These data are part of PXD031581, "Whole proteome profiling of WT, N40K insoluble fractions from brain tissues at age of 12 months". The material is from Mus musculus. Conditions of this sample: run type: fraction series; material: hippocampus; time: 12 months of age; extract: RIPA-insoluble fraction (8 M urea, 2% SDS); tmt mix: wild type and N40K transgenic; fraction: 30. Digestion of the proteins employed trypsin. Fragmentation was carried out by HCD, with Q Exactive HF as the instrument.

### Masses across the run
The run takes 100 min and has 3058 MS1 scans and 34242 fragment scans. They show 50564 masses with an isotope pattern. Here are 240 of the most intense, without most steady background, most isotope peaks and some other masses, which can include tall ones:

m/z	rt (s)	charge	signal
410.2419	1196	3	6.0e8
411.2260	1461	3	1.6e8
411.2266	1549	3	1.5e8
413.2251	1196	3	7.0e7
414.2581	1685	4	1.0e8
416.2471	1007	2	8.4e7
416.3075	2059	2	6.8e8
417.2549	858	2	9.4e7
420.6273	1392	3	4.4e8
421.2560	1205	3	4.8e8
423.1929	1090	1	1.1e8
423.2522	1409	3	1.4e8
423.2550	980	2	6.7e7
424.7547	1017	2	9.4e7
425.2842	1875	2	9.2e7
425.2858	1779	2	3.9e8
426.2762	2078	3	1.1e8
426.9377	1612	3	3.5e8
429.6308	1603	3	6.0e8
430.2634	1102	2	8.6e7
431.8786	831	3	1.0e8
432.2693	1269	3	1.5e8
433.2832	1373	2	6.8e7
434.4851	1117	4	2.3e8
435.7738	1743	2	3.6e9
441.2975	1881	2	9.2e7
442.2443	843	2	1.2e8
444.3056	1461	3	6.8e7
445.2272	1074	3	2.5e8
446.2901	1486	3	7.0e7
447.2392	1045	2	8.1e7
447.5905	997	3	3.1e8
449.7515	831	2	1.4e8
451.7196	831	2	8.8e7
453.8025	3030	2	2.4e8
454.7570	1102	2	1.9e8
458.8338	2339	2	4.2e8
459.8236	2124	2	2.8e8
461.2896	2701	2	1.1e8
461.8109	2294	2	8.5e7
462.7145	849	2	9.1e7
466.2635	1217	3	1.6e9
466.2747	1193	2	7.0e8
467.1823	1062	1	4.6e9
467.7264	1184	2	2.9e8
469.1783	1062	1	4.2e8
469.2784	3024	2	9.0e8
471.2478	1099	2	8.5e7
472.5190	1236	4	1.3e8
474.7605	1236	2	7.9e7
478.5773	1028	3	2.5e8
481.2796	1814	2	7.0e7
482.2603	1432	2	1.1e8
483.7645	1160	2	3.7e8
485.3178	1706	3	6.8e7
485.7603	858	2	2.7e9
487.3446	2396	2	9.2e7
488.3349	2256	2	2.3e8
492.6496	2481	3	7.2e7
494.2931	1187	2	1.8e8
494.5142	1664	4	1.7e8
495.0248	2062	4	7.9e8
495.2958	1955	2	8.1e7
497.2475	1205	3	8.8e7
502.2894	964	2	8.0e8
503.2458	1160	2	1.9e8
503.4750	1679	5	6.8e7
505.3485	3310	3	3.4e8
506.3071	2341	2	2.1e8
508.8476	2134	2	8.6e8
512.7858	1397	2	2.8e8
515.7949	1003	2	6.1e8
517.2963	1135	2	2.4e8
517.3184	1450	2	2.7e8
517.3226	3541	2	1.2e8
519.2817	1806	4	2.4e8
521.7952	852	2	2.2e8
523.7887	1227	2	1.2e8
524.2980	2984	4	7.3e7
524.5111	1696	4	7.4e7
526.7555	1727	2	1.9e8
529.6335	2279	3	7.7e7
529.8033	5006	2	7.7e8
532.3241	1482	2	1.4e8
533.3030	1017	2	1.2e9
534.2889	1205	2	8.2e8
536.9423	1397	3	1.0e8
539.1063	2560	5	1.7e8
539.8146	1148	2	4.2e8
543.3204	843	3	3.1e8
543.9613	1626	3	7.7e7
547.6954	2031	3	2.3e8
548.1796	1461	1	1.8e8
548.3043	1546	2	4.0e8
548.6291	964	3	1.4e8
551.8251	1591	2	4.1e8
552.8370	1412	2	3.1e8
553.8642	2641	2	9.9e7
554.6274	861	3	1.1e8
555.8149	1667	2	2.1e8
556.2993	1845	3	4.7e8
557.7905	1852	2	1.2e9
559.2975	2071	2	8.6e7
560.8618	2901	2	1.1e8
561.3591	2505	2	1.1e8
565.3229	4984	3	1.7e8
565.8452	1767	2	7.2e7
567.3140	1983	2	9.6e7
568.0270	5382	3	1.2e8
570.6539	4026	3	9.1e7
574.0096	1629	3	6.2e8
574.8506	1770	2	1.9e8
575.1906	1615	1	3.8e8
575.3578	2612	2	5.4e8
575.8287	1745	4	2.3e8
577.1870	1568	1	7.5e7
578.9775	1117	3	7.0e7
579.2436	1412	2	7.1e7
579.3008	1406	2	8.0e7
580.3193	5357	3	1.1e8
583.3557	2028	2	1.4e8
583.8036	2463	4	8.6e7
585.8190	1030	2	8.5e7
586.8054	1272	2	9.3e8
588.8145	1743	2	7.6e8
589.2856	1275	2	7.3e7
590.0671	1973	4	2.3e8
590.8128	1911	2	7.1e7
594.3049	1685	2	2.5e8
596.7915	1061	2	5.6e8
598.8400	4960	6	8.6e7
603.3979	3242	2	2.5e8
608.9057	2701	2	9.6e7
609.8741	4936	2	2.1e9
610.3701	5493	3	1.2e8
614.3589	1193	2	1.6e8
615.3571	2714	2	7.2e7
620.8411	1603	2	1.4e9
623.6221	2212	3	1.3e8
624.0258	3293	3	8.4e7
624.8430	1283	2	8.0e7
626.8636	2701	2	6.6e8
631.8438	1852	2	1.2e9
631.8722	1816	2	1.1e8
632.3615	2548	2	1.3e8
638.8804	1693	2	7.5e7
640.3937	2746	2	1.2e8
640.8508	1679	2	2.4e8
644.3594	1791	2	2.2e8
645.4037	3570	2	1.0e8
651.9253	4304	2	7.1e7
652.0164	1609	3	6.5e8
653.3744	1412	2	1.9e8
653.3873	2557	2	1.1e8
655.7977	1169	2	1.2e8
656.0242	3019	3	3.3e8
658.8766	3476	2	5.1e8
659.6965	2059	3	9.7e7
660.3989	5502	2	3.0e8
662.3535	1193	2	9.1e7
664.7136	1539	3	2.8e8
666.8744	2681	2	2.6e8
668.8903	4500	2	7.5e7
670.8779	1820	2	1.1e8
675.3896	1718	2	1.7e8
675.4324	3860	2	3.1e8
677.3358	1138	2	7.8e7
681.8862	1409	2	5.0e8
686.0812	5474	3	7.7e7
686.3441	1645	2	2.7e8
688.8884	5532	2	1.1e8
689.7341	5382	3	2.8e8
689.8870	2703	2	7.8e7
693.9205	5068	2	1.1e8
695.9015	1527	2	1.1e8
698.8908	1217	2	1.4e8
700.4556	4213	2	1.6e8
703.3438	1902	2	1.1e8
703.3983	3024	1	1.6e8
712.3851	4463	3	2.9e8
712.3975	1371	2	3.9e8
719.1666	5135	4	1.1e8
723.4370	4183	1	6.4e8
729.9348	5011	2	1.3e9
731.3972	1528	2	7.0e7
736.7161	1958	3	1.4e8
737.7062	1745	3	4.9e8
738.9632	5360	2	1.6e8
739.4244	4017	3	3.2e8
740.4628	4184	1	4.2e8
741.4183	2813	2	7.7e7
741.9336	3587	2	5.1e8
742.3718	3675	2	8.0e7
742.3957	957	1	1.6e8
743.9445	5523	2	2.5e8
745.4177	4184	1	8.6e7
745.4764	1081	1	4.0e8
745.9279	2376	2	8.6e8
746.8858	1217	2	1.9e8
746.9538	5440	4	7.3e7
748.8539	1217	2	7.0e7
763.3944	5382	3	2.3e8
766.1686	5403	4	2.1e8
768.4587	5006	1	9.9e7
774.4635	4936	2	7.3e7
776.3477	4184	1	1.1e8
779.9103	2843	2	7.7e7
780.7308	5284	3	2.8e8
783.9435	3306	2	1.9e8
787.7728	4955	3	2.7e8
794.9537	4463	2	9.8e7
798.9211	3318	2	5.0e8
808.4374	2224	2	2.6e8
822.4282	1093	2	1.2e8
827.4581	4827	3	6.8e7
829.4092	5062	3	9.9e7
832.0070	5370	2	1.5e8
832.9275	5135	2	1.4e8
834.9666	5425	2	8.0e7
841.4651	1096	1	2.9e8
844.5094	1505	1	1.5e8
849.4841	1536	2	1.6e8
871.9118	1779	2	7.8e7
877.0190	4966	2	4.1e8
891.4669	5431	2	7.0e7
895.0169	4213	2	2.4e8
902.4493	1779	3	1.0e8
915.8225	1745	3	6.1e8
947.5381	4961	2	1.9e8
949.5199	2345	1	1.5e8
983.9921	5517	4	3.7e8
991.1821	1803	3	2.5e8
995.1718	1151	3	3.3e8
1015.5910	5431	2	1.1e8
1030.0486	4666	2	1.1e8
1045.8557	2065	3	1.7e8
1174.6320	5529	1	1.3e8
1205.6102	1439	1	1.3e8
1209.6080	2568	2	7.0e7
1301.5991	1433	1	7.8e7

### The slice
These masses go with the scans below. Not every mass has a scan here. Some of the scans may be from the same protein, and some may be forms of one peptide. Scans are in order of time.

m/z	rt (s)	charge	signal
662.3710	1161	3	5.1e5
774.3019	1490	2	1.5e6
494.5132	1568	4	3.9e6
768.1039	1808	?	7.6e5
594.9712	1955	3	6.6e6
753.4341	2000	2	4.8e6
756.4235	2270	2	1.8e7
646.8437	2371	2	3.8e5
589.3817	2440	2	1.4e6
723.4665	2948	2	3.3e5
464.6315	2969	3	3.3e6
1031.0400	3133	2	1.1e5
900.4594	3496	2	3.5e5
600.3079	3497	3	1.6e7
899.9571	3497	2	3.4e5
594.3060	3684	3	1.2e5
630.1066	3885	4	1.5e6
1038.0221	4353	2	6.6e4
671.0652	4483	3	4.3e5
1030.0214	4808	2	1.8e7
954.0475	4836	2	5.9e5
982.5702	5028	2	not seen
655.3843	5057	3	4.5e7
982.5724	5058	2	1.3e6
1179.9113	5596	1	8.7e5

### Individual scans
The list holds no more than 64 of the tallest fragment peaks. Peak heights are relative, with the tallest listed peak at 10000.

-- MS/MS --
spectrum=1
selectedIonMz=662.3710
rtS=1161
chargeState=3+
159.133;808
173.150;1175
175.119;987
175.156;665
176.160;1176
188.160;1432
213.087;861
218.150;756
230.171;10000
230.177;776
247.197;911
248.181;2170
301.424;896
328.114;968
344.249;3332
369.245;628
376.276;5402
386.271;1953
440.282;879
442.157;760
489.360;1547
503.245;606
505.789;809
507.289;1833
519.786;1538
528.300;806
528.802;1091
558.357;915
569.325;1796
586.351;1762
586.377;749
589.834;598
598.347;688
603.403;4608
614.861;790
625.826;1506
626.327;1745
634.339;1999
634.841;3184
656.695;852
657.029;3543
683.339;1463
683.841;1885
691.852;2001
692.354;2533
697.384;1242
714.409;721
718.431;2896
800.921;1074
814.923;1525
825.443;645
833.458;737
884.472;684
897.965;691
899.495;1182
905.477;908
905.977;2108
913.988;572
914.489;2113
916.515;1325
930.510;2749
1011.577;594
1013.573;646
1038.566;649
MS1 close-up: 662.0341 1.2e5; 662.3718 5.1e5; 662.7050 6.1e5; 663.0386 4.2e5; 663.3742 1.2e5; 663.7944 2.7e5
Ion assignments:
376.276,y1 +K[TMT6plex]
489.360,y2 +L
603.403,y3 +N
718.431,y4 +D
833.458,y5 +D
930.510,y6 +P
386.271,b1 +[TMT6plex]-R
586.351,b3 +AE
714.409,b4 +Q
899.495,b6 +QG
528.300,b7^2+ +R
634.339,b9^2+ +PD
691.852,b10^2+ +D
586.377,y3-NH3
440.282,b2-NH3
569.325,b3-NH3
697.384,b4-NH3
825.443,b5-NH3
1038.566,b7-NH3
519.786,b7-NH3^2+
625.826,b9-NH3^2+
683.339,b10-NH3^2+
558.357,a3
656.695,precursor-NH3^3+
213.087,internal PD
328.114,internal PDD
442.157,internal PDDN
230.171,intact tag
626.327,b9-NH3^2+ iso1
683.841,b10-NH3^2+ iso1
692.354,b10^2+ iso1
Best candidate: [TMT6plex]-RAEQQGRPDDNLK[TMT6plex], 99%
Protein: Adenylate kinase isoenzyme 5 (Ak5, Q920P5)

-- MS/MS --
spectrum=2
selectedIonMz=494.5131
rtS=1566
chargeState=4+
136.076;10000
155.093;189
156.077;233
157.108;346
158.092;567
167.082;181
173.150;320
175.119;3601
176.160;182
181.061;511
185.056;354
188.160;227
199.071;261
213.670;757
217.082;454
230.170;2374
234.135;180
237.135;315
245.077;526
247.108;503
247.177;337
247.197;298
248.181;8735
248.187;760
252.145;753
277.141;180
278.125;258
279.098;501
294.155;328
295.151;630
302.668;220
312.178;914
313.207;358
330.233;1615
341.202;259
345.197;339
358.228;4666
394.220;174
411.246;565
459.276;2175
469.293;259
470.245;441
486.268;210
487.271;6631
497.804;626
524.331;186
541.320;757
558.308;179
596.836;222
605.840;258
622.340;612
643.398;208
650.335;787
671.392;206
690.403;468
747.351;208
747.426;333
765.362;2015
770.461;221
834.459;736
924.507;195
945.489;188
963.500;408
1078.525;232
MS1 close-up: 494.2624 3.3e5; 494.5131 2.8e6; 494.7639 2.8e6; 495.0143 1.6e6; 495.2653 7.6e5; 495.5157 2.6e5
Ion assignments: nothing assigned
Best candidate: no peptide assigned

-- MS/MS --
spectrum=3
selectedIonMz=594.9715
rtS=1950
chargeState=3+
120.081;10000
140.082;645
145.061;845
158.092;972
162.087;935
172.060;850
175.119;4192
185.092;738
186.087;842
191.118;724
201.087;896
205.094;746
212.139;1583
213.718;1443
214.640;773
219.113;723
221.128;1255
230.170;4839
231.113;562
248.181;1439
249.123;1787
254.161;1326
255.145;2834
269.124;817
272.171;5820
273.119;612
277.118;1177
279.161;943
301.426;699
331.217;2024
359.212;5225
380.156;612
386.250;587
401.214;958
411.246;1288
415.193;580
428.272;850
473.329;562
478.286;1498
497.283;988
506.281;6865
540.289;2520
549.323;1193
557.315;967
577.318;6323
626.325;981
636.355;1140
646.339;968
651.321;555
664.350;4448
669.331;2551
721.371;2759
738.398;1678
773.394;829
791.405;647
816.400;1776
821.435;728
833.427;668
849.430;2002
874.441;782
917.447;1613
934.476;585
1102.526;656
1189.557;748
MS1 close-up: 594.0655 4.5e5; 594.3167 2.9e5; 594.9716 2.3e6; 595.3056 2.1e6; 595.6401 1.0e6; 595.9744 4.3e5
Ion assignments:
175.119,y1 +R
272.171,y2 +P
428.272,y3 +R
214.640,y3^2+
557.315,y4 +E
279.161,y4^2+
833.427,y6 +FE
934.476,y7 +T
359.212,b1 +[TMT6plex]-E
506.281,b2 +F
577.318,b3 +A
664.350,b4 +S
721.371,b5 +G
849.430,b6 +Q
158.092,y1-NH3
254.161,y2-H2O
255.145,y2-NH3
411.246,y3-NH3
540.289,y4-NH3
669.331,y5-NH3
816.400,y6-NH3
917.447,y7-NH3
1102.526,y9-NH3
1189.557,y10-NH3
646.339,b4-H2O
331.217,a1
478.286,a2
549.323,a3
636.355,a4
821.435,a6
145.061,internal SG
186.087,internal GQ
191.118,internal FA-CO
219.113,internal FA
221.128,internal TF-CO
231.113,internal TF-H2O
249.123,internal TF
273.119,internal SGQ
277.118,internal FE
415.193,internal EER
120.081,imm(F)
230.170,intact tag
Best candidate: [TMT6plex]-EFASGQTFEERPR, 99%
Protein: Leucine zipper putative tumor suppressor 1 (Lzts1, P60853)

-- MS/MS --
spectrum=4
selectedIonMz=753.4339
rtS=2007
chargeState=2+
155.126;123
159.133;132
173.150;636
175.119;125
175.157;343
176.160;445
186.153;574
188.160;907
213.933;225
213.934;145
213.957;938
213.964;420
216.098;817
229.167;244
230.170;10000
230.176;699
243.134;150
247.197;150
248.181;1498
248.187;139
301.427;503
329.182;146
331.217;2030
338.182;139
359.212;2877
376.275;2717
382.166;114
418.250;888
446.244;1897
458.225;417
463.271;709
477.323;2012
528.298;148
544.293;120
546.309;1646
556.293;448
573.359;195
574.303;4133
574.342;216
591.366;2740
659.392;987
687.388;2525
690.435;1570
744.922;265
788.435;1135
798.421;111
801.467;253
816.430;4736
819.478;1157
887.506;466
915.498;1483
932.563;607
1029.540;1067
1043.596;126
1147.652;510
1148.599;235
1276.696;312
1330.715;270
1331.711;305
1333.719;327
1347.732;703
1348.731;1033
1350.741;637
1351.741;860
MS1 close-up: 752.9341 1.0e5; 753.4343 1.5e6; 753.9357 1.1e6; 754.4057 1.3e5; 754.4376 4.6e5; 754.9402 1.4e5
Ion assignments:
376.275,y1 +K[TMT6plex]
477.323,y2 +T
591.366,y3 +N
690.435,y4 +V
819.478,y5 +E
932.563,y6 +L
1147.652,y8 +SQ
359.212,b1 +[TMT6plex]-E
446.244,b2 +S
574.303,b3 +Q
687.388,b4 +L
816.430,b5 +E
915.498,b6 +V
1029.540,b7 +N
573.359,y3-H2O
574.342,y3-NH3
801.467,y5-H2O
1043.596,y7-NH3
556.293,b3-H2O
798.421,b5-H2O
331.217,a1
418.250,a2
546.309,a3
659.392,a4
788.435,a5
887.506,a6
744.922,precursor-NH3^2+
216.098,internal SQ
243.134,internal LE
329.182,internal SQL
458.225,internal SQLE
230.170,intact tag
Best candidate: [TMT6plex]-ESQLEVNTK[TMT6plex], 99%
Protein: Leucine zipper putative tumor suppressor 1 (Lzts1, P60853)

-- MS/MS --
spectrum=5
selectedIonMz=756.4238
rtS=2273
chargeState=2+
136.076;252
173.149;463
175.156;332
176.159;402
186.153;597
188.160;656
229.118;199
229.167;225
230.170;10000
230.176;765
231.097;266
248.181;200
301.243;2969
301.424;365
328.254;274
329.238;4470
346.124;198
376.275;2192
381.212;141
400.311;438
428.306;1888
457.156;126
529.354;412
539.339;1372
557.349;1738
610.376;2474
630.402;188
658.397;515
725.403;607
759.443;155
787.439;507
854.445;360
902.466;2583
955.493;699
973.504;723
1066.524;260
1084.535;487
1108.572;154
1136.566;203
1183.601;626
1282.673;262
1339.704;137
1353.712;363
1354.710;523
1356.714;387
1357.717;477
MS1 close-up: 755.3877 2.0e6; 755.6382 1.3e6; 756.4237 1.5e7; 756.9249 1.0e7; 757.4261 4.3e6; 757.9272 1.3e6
Ion assignments:
376.275,y1 +K[TMT6plex]
539.339,y2 +Y
610.376,y3 +A
725.403,y4 +D
854.445,y5 +E
955.493,y6 +T
1084.535,y7 +E
1183.601,y8 +V
329.238,b1 +[TMT6plex]-V
428.306,b2 +V
557.349,b3 +E
658.397,b4 +T
787.439,b5 +E
902.466,b6 +D
973.504,b7 +A
1136.566,b8 +Y
1066.524,y7-H2O
301.243,a1
400.311,a2
529.354,a3
630.402,a4
759.443,a5
1108.572,a8
229.118,internal VE
231.097,internal ET
346.124,internal TED
136.076,imm(Y)
230.170,intact tag
Best candidate: [TMT6plex]-VVETEDAYK[TMT6plex], 99%
Protein: Ras-related protein Rab-35 (Rab35, Q6PHN9)

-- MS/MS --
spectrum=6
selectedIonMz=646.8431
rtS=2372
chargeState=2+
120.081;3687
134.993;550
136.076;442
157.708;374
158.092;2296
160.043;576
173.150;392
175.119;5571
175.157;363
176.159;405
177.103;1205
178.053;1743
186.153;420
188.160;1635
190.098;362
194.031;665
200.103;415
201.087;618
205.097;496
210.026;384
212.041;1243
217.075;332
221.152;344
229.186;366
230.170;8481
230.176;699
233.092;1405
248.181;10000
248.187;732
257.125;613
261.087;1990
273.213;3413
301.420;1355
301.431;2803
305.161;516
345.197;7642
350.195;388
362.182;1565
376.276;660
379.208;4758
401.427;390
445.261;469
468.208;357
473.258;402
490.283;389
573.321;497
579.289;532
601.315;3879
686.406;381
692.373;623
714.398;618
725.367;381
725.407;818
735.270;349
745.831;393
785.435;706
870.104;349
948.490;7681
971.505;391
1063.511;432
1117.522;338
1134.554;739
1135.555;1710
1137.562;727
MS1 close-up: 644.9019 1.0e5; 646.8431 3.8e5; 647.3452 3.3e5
Ion assignments:
175.119,y1 +R
379.208,y3 +GF
579.289,y5 +AE
692.373,y6 +I
948.490,y9 +GAQ
345.197,b1 +[TMT6plex]-N[Deamidated]
473.258,b3 +GA
601.315,b4 +Q
714.398,b5 +I
785.435,b6 +A
971.505,b8 +EG
158.092,y1-NH3
305.161,y2-NH3
362.182,y3-NH3
445.261,a3
573.321,a4
686.406,a5
177.103,internal GF-CO
200.103,internal AQ
201.087,internal AE
205.097,internal GF
257.125,internal GAQ
120.081,imm(F)
230.170,intact tag
Best candidate: [TMT6plex]-N[Deamidated]GAQIAEGFR, 99%
Protein: RNA-binding protein 34 (Rbm34, Q8C5L7)

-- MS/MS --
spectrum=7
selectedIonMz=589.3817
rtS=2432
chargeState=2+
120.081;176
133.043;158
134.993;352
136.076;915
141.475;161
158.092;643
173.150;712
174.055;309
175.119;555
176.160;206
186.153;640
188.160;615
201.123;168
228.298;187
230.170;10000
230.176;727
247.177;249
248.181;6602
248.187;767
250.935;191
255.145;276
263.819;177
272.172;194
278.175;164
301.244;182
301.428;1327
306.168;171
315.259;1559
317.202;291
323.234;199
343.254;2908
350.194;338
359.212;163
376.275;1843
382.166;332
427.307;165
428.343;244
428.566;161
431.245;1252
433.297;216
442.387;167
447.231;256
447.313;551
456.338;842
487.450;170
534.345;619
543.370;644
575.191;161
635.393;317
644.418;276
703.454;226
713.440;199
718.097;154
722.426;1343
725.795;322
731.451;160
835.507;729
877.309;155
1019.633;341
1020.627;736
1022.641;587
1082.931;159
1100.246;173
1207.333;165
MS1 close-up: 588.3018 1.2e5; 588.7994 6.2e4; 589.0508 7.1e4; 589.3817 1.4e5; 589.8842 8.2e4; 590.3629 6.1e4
Ion assignments:
376.275,y1 +K[TMT6plex]
447.313,y2 +A
534.345,y3 +S
635.393,y4 +T
722.426,y5 +S
835.507,y6 +L
343.254,b1 +[TMT6plex]-L
456.338,b2 +L
543.370,b3 +S
644.418,b4 +T
731.451,b5 +S
713.440,b5-H2O
315.259,a1
428.343,a2
703.454,a5
230.170,intact tag
Best candidate: [TMT6plex]-LLSTSAK[TMT6plex], 99%
Protein: Ubiquitin-conjugating enzyme E2 E1 (Ube2e1, P52482)

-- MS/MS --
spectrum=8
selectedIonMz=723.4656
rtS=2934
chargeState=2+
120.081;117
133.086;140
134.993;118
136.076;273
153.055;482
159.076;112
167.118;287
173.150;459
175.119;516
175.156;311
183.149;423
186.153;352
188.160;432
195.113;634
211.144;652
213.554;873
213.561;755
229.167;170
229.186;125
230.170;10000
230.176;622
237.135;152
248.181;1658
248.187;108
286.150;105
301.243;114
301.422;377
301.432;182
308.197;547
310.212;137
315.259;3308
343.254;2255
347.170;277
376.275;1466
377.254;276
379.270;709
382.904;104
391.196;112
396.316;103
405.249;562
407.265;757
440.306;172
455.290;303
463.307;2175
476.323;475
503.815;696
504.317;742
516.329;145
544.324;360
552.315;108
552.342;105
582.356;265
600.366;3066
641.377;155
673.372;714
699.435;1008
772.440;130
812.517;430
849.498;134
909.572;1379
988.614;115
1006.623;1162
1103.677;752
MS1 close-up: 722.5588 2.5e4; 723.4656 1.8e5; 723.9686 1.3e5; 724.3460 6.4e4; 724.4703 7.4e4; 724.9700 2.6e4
Ion assignments:
376.275,y1 +K[TMT6plex]
463.307,y2 +S
600.366,y3 +H
699.435,y4 +V
812.517,y5 +L
909.572,y6 +P
455.290,y6^2+
1006.623,y7 +P
503.815,y7^2+
1103.677,y8 +P
552.342,y8^2+
343.254,b1 +[TMT6plex]-I
440.306,b2 +P
582.356,y3-H2O
988.614,y7-H2O
315.259,a1
167.118,internal PP-CO
183.149,internal PL-CO
195.113,internal PP
211.144,internal PL
237.135,internal VH
308.197,internal PPL
310.212,internal PLV
405.249,internal PPPL
407.265,internal PPLV
504.317,internal PPPLV
544.324,internal PPLVH
641.377,internal PPPLVH
230.170,intact tag
Best candidate: [TMT6plex]-IPPPLVHSK[TMT6plex], 99%
Protein: Creatine kinase U-type, mitochondrial (Ckmt1, P30275)

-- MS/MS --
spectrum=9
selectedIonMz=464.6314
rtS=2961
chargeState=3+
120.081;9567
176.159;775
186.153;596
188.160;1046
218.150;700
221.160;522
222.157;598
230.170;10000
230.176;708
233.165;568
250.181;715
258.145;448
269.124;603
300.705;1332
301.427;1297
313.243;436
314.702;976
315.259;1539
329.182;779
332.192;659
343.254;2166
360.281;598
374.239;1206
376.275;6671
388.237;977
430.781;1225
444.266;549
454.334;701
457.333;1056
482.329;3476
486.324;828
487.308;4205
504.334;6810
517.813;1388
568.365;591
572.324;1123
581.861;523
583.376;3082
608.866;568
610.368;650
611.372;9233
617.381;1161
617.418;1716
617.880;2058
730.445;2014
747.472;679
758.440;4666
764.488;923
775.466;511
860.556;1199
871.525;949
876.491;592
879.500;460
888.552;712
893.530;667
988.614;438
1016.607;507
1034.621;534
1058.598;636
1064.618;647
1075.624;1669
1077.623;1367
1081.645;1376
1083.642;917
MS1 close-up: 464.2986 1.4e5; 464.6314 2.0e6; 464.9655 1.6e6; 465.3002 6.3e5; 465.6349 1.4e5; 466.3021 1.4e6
Ion assignments:
376.275,y1 +K[TMT6plex]
504.334,y2 +Q
617.418,y3 +I
764.488,y4 +F
893.530,y5 +E
343.254,b1 +[TMT6plex]-I
250.181,b2^2+ +R
314.702,b3^2+ +E
775.466,b4 +F
388.237,b4^2+
888.552,b5 +I
1016.607,b6 +Q
486.324,y2-H2O
487.308,y2-NH3
482.329,b2-NH3
611.372,b3-NH3
758.440,b4-NH3
871.525,b5-NH3
315.259,a1
747.472,a4
860.556,a5
988.614,a6
120.081,imm(F)
230.170,intact tag
Best candidate: [TMT6plex]-IREFIQK[TMT6plex], 90%; alternatively [TMT6plex]-IREFLQK[TMT6plex], 10%
The I/L forms fit the peaks equally well.
Protein: Sodium channel protein type 2 subunit alpha (Scn2a, B1AWN6) (or a close relative)

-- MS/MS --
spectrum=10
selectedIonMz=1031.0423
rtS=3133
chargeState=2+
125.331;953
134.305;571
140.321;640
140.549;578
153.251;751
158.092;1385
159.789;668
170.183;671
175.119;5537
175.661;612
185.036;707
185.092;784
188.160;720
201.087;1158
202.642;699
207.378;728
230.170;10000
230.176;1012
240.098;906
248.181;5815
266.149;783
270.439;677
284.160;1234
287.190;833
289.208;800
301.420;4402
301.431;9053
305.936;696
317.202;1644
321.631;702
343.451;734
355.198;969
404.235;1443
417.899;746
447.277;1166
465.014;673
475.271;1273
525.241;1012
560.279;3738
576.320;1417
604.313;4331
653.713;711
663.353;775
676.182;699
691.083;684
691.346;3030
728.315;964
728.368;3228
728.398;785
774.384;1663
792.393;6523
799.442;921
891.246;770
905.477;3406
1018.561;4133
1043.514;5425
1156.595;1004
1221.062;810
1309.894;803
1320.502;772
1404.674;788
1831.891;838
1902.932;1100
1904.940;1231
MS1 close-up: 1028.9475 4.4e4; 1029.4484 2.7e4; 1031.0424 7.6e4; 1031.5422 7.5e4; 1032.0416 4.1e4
Ion assignments:
175.119,y1 +R
560.279,y4 +QQE
1043.514,y9
1156.595,y10 +L
317.202,b1 +[TMT6plex]-S
404.235,b2 +S
475.271,b3 +A
604.313,b4 +E
691.346,b5 +S
792.393,b6 +T
905.477,b7 +L
1018.561,b8 +L
158.092,y1-NH3
774.384,b6-H2O
289.208,a1
447.277,a3
576.320,a4
663.353,a5
185.092,internal PS
201.087,internal AE
266.149,internal PSV-H2O
284.160,internal PSV
355.198,internal PSVA
230.170,intact tag
Best candidate: [TMT6plex]-SSAESTLLPSVAEQQER, 99%
Protein: Transcription termination factor 3, mitochondrial (Mterf3, Q8R3J4)

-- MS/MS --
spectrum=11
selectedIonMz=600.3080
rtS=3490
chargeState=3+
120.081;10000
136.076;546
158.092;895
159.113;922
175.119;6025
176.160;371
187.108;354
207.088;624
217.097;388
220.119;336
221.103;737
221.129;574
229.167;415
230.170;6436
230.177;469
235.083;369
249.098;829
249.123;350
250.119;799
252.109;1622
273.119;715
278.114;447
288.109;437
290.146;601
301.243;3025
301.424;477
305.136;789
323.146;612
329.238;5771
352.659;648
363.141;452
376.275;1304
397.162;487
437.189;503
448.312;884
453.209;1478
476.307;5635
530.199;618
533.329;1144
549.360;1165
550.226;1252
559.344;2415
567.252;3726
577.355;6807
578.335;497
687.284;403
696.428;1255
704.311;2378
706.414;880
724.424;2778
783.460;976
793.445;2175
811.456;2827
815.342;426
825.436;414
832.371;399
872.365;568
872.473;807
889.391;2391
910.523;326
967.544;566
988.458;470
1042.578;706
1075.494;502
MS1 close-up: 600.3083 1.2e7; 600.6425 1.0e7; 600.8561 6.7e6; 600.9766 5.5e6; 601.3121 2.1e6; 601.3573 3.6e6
Ion assignments:
175.119,y1 +R
290.146,y2 +D
453.209,y3 +Y
567.252,y4 +N
704.311,y5 +H
352.659,y5^2+
832.371,y6 +Q
889.391,y7 +G
988.458,y8 +V
1075.494,y9 +S
329.238,b1 +[TMT6plex]-V
476.307,b2 +F
577.355,b3 +T
724.424,b4 +F
811.456,b5 +S
910.523,b6 +V
967.544,b7 +G
158.092,y1-NH3
273.119,y2-NH3
550.226,y4-NH3
687.284,y5-NH3
815.342,y6-NH3
872.365,y7-NH3
559.344,b3-H2O
706.414,b4-H2O
793.445,b5-H2O
301.243,a1
448.312,a2
549.360,a3
696.428,a4
783.460,a5
159.113,internal SV-CO
187.108,internal SV
221.129,internal FT-CO
249.123,internal FT
250.119,internal NY-CO
252.109,internal HN
278.114,internal NY
323.146,internal GQH
437.189,internal GQHN
530.199,internal HNYD
120.081,imm(F)
136.076,imm(Y)
230.170,intact tag
Best candidate: [TMT6plex]-VFTFSVGQHNYDR, 99%
Protein: Voltage-dependent calcium channel subunit alpha-2/delta-1 (Cacna2d1, O08532)

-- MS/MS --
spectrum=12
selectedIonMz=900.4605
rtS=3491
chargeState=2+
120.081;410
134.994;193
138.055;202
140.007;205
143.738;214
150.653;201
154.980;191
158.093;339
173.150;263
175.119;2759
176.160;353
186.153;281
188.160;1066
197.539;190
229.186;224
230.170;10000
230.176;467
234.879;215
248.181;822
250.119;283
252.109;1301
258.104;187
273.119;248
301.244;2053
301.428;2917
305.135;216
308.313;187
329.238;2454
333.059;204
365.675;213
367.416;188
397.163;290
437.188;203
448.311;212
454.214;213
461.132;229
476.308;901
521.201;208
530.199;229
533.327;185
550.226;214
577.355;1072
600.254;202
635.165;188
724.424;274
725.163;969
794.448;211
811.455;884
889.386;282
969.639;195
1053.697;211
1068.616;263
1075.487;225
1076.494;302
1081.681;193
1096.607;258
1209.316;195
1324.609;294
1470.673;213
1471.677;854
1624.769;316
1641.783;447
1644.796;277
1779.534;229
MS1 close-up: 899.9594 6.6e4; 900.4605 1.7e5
Ion assignments:
175.119,y1 +R
889.386,y7
1075.487,y9 +SV
1470.673,y12 +FTF
329.238,b1 +[TMT6plex]-V
476.308,b2 +F
577.355,b3 +T
724.424,b4 +F
811.455,b5 +S
158.093,y1-NH3
273.119,y2-NH3
550.226,y4-NH3
301.244,a1
448.311,a2
437.188,internal GQHN
530.199,internal HNYD
120.081,imm(F)
230.170,intact tag
1076.494,y9 iso1
1471.677,y12 iso1
Best candidate: [TMT6plex]-VFTFSVGQHNYDR as its M+1 isotope, 99%
Protein: Voltage-dependent calcium channel subunit alpha-2/delta-1 (Cacna2d1, O08532)

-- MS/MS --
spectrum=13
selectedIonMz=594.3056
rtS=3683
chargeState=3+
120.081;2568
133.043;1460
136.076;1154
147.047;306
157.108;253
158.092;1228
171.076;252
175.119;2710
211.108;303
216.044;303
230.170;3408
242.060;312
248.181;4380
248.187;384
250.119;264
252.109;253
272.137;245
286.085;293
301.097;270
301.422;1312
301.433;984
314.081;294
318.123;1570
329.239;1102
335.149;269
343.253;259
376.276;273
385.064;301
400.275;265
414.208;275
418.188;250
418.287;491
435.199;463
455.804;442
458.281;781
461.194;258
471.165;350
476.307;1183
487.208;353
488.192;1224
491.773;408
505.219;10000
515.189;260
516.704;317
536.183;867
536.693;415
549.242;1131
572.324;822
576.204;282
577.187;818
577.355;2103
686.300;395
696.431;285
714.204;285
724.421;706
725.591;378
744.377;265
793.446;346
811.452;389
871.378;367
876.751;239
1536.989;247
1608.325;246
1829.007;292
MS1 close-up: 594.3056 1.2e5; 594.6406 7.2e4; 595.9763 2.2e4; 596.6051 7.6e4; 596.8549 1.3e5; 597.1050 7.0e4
Relative to scan 11, the neutral mass is about 18.01 Da lighter. Recurring here: that scan's b1, b2, b3, b4, b5 and y1. Moved by the same mass: scan 11's y2 to 272.137, y3 to 435.199, y4 to 549.242, y5 to 686.300, y7 to 871.378.
Ion assignments:
175.119,y1 +R
272.137,y2 +D[Dehydrated]
435.199,y3 +Y
549.242,y4 +N
686.300,y5 +H
871.378,y7 +GQ
329.239,b1 +[TMT6plex]-V
476.307,b2 +F
577.355,b3 +T
724.421,b4 +F
811.452,b5 +S
157.108,y1-H2O
158.092,y1-NH3
793.446,b5-H2O
696.431,a4
120.081,imm(F)
136.076,imm(Y)
230.170,intact tag
Best candidate: [TMT6plex]-VFTFSVGQHNYD[Dehydrated]R, 90%
Protein: Voltage-dependent calcium channel subunit alpha-2/delta-1 (Cacna2d1, O08532)

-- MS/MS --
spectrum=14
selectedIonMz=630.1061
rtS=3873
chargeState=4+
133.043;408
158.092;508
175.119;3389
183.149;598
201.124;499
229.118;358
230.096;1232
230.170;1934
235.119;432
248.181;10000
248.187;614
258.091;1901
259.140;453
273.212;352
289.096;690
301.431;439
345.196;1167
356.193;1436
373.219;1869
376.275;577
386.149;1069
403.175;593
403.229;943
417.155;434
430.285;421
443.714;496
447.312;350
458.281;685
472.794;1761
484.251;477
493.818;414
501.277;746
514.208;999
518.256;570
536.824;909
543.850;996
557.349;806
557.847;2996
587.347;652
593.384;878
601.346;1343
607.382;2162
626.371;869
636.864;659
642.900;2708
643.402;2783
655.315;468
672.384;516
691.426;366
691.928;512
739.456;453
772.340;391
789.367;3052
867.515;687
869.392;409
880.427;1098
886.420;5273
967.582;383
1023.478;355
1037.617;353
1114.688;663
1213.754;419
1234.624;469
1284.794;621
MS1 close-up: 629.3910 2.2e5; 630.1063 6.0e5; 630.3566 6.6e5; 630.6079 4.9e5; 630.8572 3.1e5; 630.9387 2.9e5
Ion assignments: nothing assigned
Best candidate: unassigned

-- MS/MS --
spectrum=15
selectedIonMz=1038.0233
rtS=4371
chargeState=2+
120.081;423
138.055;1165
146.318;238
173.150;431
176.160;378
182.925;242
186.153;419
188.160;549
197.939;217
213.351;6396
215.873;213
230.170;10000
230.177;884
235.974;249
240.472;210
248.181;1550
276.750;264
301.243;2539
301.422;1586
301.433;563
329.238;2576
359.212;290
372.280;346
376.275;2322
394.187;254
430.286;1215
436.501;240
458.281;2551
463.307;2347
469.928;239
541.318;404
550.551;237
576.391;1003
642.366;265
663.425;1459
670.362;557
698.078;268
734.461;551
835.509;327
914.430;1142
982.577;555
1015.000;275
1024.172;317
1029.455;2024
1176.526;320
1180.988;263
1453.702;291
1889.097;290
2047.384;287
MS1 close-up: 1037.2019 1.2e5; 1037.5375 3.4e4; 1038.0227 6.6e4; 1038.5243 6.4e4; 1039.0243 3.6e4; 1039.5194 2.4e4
Ion assignments:
376.275,y1 +K[TMT6plex]
463.307,y2 +S
576.391,y3 +L
663.425,y4 +S
734.461,y5 +A
835.509,y6 +T
982.577,y7 +F
329.238,b1 +[TMT6plex]-V
458.281,b2 +E
541.318,b3-CH4SO
670.362,b4-CH4SO
914.430,b6-CH4SO
1029.455,b7-CH4SO
1176.526,b8-CH4SO
301.243,a1
430.286,a2
120.081,imm(F)
230.170,intact tag
Best candidate: [TMT6plex]-VEM[Oxidation]EEDDFTASLSK[TMT6plex], 99%
Protein: Voltage-dependent calcium channel subunit alpha-2/delta-1 (Cacna2d1, O08532)

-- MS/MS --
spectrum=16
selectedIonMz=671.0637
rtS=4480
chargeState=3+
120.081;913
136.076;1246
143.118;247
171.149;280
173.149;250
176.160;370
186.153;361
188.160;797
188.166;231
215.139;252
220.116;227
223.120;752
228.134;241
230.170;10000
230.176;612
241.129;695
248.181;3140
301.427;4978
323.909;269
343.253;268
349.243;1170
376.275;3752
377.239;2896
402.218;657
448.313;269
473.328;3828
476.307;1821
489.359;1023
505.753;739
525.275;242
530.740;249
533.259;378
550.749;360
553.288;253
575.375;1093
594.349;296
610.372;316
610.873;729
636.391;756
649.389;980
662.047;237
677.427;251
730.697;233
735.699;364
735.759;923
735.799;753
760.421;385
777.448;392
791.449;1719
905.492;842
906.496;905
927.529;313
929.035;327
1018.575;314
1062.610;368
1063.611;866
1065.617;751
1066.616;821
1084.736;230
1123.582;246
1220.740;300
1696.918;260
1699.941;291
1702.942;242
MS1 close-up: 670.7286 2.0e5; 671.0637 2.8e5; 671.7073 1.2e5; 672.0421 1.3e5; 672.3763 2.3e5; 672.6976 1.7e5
Ion assignments:
376.275,y1 +K[TMT6plex]
473.328,y2 +P
636.391,y3 +Y
610.372,y9^2+
377.239,b1 +[TMT6plex]-F
476.307,b2 +V
575.375,b3 +V
791.449,b5 +TD
905.492,b7 +GG
1018.575,b8 +I
760.421,b12-H2O^2+
349.243,a1
448.313,a2
228.134,internal GGI
120.081,imm(F)
136.076,imm(Y)
230.170,intact tag
610.873,y9^2+ iso1
906.496,b7 iso1
Best candidate: [TMT6plex]-FVVTDGGITRVYPK[TMT6plex] as its M+1 isotope, 99%
Protein: Voltage-dependent calcium channel subunit alpha-2/delta-1 (Cacna2d1, O08532)

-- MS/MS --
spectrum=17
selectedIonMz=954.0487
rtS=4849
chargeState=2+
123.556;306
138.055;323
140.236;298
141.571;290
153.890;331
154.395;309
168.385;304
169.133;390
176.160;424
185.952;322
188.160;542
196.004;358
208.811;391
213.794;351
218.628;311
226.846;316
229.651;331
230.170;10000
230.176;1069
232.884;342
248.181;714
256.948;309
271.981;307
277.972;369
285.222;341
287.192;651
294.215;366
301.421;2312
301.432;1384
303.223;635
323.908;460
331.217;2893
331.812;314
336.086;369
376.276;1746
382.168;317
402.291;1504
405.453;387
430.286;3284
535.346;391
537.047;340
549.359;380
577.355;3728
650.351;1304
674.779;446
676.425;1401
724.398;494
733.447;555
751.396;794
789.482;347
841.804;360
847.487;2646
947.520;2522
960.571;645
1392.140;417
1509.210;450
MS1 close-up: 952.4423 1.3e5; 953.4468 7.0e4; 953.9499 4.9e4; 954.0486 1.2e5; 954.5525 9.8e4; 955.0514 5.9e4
Ion assignments:
376.276,y1 +K[TMT6plex]
650.351,y3 +C[Carbamidomethyl]N
751.396,y4 +T
947.520,y6 +PV
331.217,b1 +[TMT6plex]-T
430.286,b2 +V
577.355,b3 +F
676.425,b4 +V
733.447,b5 +G
847.487,b6 +N
960.571,b7 +L
303.223,a1
402.291,a2
549.359,a3
230.170,intact tag
Best candidate: [TMT6plex]-TVFVGNLPVTC[Carbamidomethyl]NK[TMT6plex], 99%
Protein: RNA-binding protein 34 (Rbm34, Q8C5L7)

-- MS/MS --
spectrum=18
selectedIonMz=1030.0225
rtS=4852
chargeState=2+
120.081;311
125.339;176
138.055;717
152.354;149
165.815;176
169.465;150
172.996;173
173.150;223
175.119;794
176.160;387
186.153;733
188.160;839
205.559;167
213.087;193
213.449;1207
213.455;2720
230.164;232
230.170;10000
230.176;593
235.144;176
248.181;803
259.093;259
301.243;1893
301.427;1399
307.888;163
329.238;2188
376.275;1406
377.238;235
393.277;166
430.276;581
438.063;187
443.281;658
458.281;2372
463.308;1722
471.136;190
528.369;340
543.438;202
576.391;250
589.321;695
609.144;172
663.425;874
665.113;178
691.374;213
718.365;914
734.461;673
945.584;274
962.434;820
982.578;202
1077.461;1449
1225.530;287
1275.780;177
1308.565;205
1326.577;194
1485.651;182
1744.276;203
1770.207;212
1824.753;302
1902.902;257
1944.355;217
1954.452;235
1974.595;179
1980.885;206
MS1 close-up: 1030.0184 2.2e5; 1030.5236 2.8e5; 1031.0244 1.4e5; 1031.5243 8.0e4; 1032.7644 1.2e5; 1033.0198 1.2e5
Relative to scan 15, the neutral mass is about 16.00 Da lighter. Recurring here: scan 15's b1, b2, y1, y2, y3, y4, y5 and y7.
Ion assignments:
376.275,y1 +K[TMT6plex]
463.308,y2 +S
576.391,y3 +L
663.425,y4 +S
734.461,y5 +A
982.578,y7 +FT
329.238,b1 +[TMT6plex]-V
458.281,b2 +E
589.321,b3 +M
718.365,b4 +E
962.434,b6 +ED
1077.461,b7 +D
301.243,a1
120.081,imm(F)
230.170,intact tag
Best candidate: [TMT6plex]-VEMEEDDFTASLSK[TMT6plex], 99%
Protein: Voltage-dependent calcium channel subunit alpha-2/delta-1 (Cacna2d1, O08532)

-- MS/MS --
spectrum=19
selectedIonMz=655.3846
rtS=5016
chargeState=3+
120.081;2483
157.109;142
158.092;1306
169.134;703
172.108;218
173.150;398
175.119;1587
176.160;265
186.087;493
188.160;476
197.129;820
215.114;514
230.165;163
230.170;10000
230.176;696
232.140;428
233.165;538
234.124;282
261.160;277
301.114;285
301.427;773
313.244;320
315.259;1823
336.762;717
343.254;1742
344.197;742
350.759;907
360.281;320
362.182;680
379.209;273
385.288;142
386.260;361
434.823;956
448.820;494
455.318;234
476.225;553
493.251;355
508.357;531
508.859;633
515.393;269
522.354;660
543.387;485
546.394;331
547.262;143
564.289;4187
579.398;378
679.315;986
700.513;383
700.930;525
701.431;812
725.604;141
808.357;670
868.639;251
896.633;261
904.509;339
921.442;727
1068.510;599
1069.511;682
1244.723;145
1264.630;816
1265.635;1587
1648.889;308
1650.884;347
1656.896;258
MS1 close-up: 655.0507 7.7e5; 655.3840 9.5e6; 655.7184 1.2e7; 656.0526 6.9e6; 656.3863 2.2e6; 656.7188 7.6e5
Ion assignments:
175.119,y1 +R
232.140,y2 +G
379.209,y3 +F
493.251,y4 +N
564.289,y5 +A
679.315,y6 +D
808.357,y7 +E
921.442,y8 +I
1068.510,y9 +F
1264.630,y11 +PV
343.254,b1 +[TMT6plex]-I
700.513,b2 +K[TMT6plex]
350.759,b2^2+
896.633,b4 +PV
448.820,b4^2+
522.354,b5^2+ +F
700.930,b8^2+ +IED
157.109,y1-H2O
158.092,y1-NH3
215.114,y2-NH3
362.182,y3-NH3
476.225,y4-NH3
547.262,y5-NH3
315.259,a1
868.639,a4
169.134,internal PV-CO
186.087,internal AN
197.129,internal PV
233.165,internal FI-CO
261.160,internal FI
301.114,internal DAN
344.197,internal PVF
455.318,internal K[TMT6plex]P
120.081,imm(F)
230.170,intact tag
701.431,b8^2+ iso1
1069.511,y9 iso1
Best candidate: [TMT6plex]-IK[TMT6plex]PVFIEDANFGR, 99%
Protein: Voltage-dependent calcium channel subunit alpha-2/delta-1 (Cacna2d1, O08532)

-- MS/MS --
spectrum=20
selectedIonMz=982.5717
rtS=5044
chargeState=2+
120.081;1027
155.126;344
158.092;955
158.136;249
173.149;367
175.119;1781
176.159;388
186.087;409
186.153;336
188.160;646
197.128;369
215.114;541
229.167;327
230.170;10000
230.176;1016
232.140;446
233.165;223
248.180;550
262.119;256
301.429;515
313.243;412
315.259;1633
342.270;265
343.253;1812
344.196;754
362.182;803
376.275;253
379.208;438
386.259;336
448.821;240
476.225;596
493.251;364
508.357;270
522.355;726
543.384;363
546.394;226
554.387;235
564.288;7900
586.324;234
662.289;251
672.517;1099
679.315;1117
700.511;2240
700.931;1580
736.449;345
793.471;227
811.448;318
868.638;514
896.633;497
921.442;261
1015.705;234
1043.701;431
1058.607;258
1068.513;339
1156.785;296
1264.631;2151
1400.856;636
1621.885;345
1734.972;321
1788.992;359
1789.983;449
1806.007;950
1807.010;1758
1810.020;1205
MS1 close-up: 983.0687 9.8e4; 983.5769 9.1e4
Same neutral mass as scan 19, at another charge and at about the same time. Recurring here: scan 19's y2, y3, y4, y5, y6, y8, y9 and y11.
Ion assignments:
175.119,y1 +R
232.140,y2 +G
379.208,y3 +F
493.251,y4 +N
564.288,y5 +A
679.315,y6 +D
921.442,y8 +IE
1068.513,y9 +F
1264.631,y11 +PV
1621.885,y12 +K[TMT6plex]
811.448,y12^2+
343.253,b1 +[TMT6plex]-I
700.511,b2 +K[TMT6plex]
896.633,b4 +PV
1043.701,b5 +F
1156.785,b6 +I
1400.856,b8 +ED
700.931,b8^2+
736.449,b9^2+ +A
793.471,b10^2+ +N
158.092,y1-NH3
215.114,y2-NH3
362.182,y3-NH3
476.225,y4-NH3
662.289,y6-NH3
315.259,a1
672.517,a2
868.638,a4
1015.705,a5
186.087,internal AN
197.128,internal PV
262.119,internal NF
344.196,internal PVF
554.387,internal K[TMT6plex]PV
586.324,internal PVFIE
120.081,imm(F)
230.170,intact tag
Best candidate: [TMT6plex]-IK[TMT6plex]PVFIEDANFGR, 99%
Protein: Voltage-dependent calcium channel subunit alpha-2/delta-1 (Cacna2d1, O08532)

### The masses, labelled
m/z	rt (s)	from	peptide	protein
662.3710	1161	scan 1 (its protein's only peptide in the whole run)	[TMT6plex]-RAEQQGRPDDNLK[TMT6plex]	Ak5 (rests on one peptide)
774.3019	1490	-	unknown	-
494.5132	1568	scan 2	unknown	-
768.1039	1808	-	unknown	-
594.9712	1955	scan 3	[TMT6plex]-EFASGQTFEERPR	Lzts1
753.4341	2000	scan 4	[TMT6plex]-ESQLEVNTK[TMT6plex]	Lzts1
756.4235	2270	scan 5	[TMT6plex]-VVETEDAYK[TMT6plex]	Rab35
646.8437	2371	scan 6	[TMT6plex]-N[Deamidated]GAQIAEGFR	Rbm34
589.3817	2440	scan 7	[TMT6plex]-LLSTSAK[TMT6plex]	Ube2e1
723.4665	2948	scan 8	[TMT6plex]-IPPPLVHSK[TMT6plex]	Ckmt1
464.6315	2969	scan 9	[TMT6plex]-IREFIQK[TMT6plex]	Scn2a (or a close relative)
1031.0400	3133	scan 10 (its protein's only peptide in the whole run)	[TMT6plex]-SSAESTLLPSVAEQQER	Mterf3 (rests on one peptide)
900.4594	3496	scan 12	[TMT6plex]-VFTFSVGQHNYDR as its M+1 isotope	Cacna2d1
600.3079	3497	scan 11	[TMT6plex]-VFTFSVGQHNYDR	Cacna2d1
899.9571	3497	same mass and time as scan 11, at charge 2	[TMT6plex]-VFTFSVGQHNYDR	Cacna2d1
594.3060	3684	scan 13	[TMT6plex]-VFTFSVGQHNYD[Dehydrated]R	Cacna2d1
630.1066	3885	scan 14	unknown	-
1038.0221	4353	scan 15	[TMT6plex]-VEM[Oxidation]EEDDFTASLSK[TMT6plex]	Cacna2d1
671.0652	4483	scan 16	[TMT6plex]-FVVTDGGITRVYPK[TMT6plex] as its M+1 isotope	Cacna2d1
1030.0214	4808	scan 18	[TMT6plex]-VEMEEDDFTASLSK[TMT6plex]	Cacna2d1
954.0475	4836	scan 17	[TMT6plex]-TVFVGNLPVTC[Carbamidomethyl]NK[TMT6plex]	Rbm34
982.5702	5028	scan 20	[TMT6plex]-IK[TMT6plex]PVFIEDANFGR	Cacna2d1
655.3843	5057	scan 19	[TMT6plex]-IK[TMT6plex]PVFIEDANFGR	Cacna2d1
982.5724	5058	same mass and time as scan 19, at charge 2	[TMT6plex]-IK[TMT6plex]PVFIEDANFGR	Cacna2d1
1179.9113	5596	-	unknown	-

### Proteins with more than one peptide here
- Scans 3 and 4: 2 peptides of Leucine zipper putative tumor suppressor 1 (Lzts1, P60853). These scans cover residues 288-300 and 398-406 of its 599 residues.
- Scans 6 and 17: 2 peptides of RNA-binding protein 34 (Rbm34, Q8C5L7). These scans cover residues 190-202 and 267-276 of its 442 residues.
- Scans 11, 12, 13, 15, 16, 18, 19 and 20: 4 peptides of Voltage-dependent calcium channel subunit alpha-2/delta-1 (Cacna2d1, O08532). These scans cover residues 145-157, 384-396, 733-746 and 958-971 of its 1103 residues.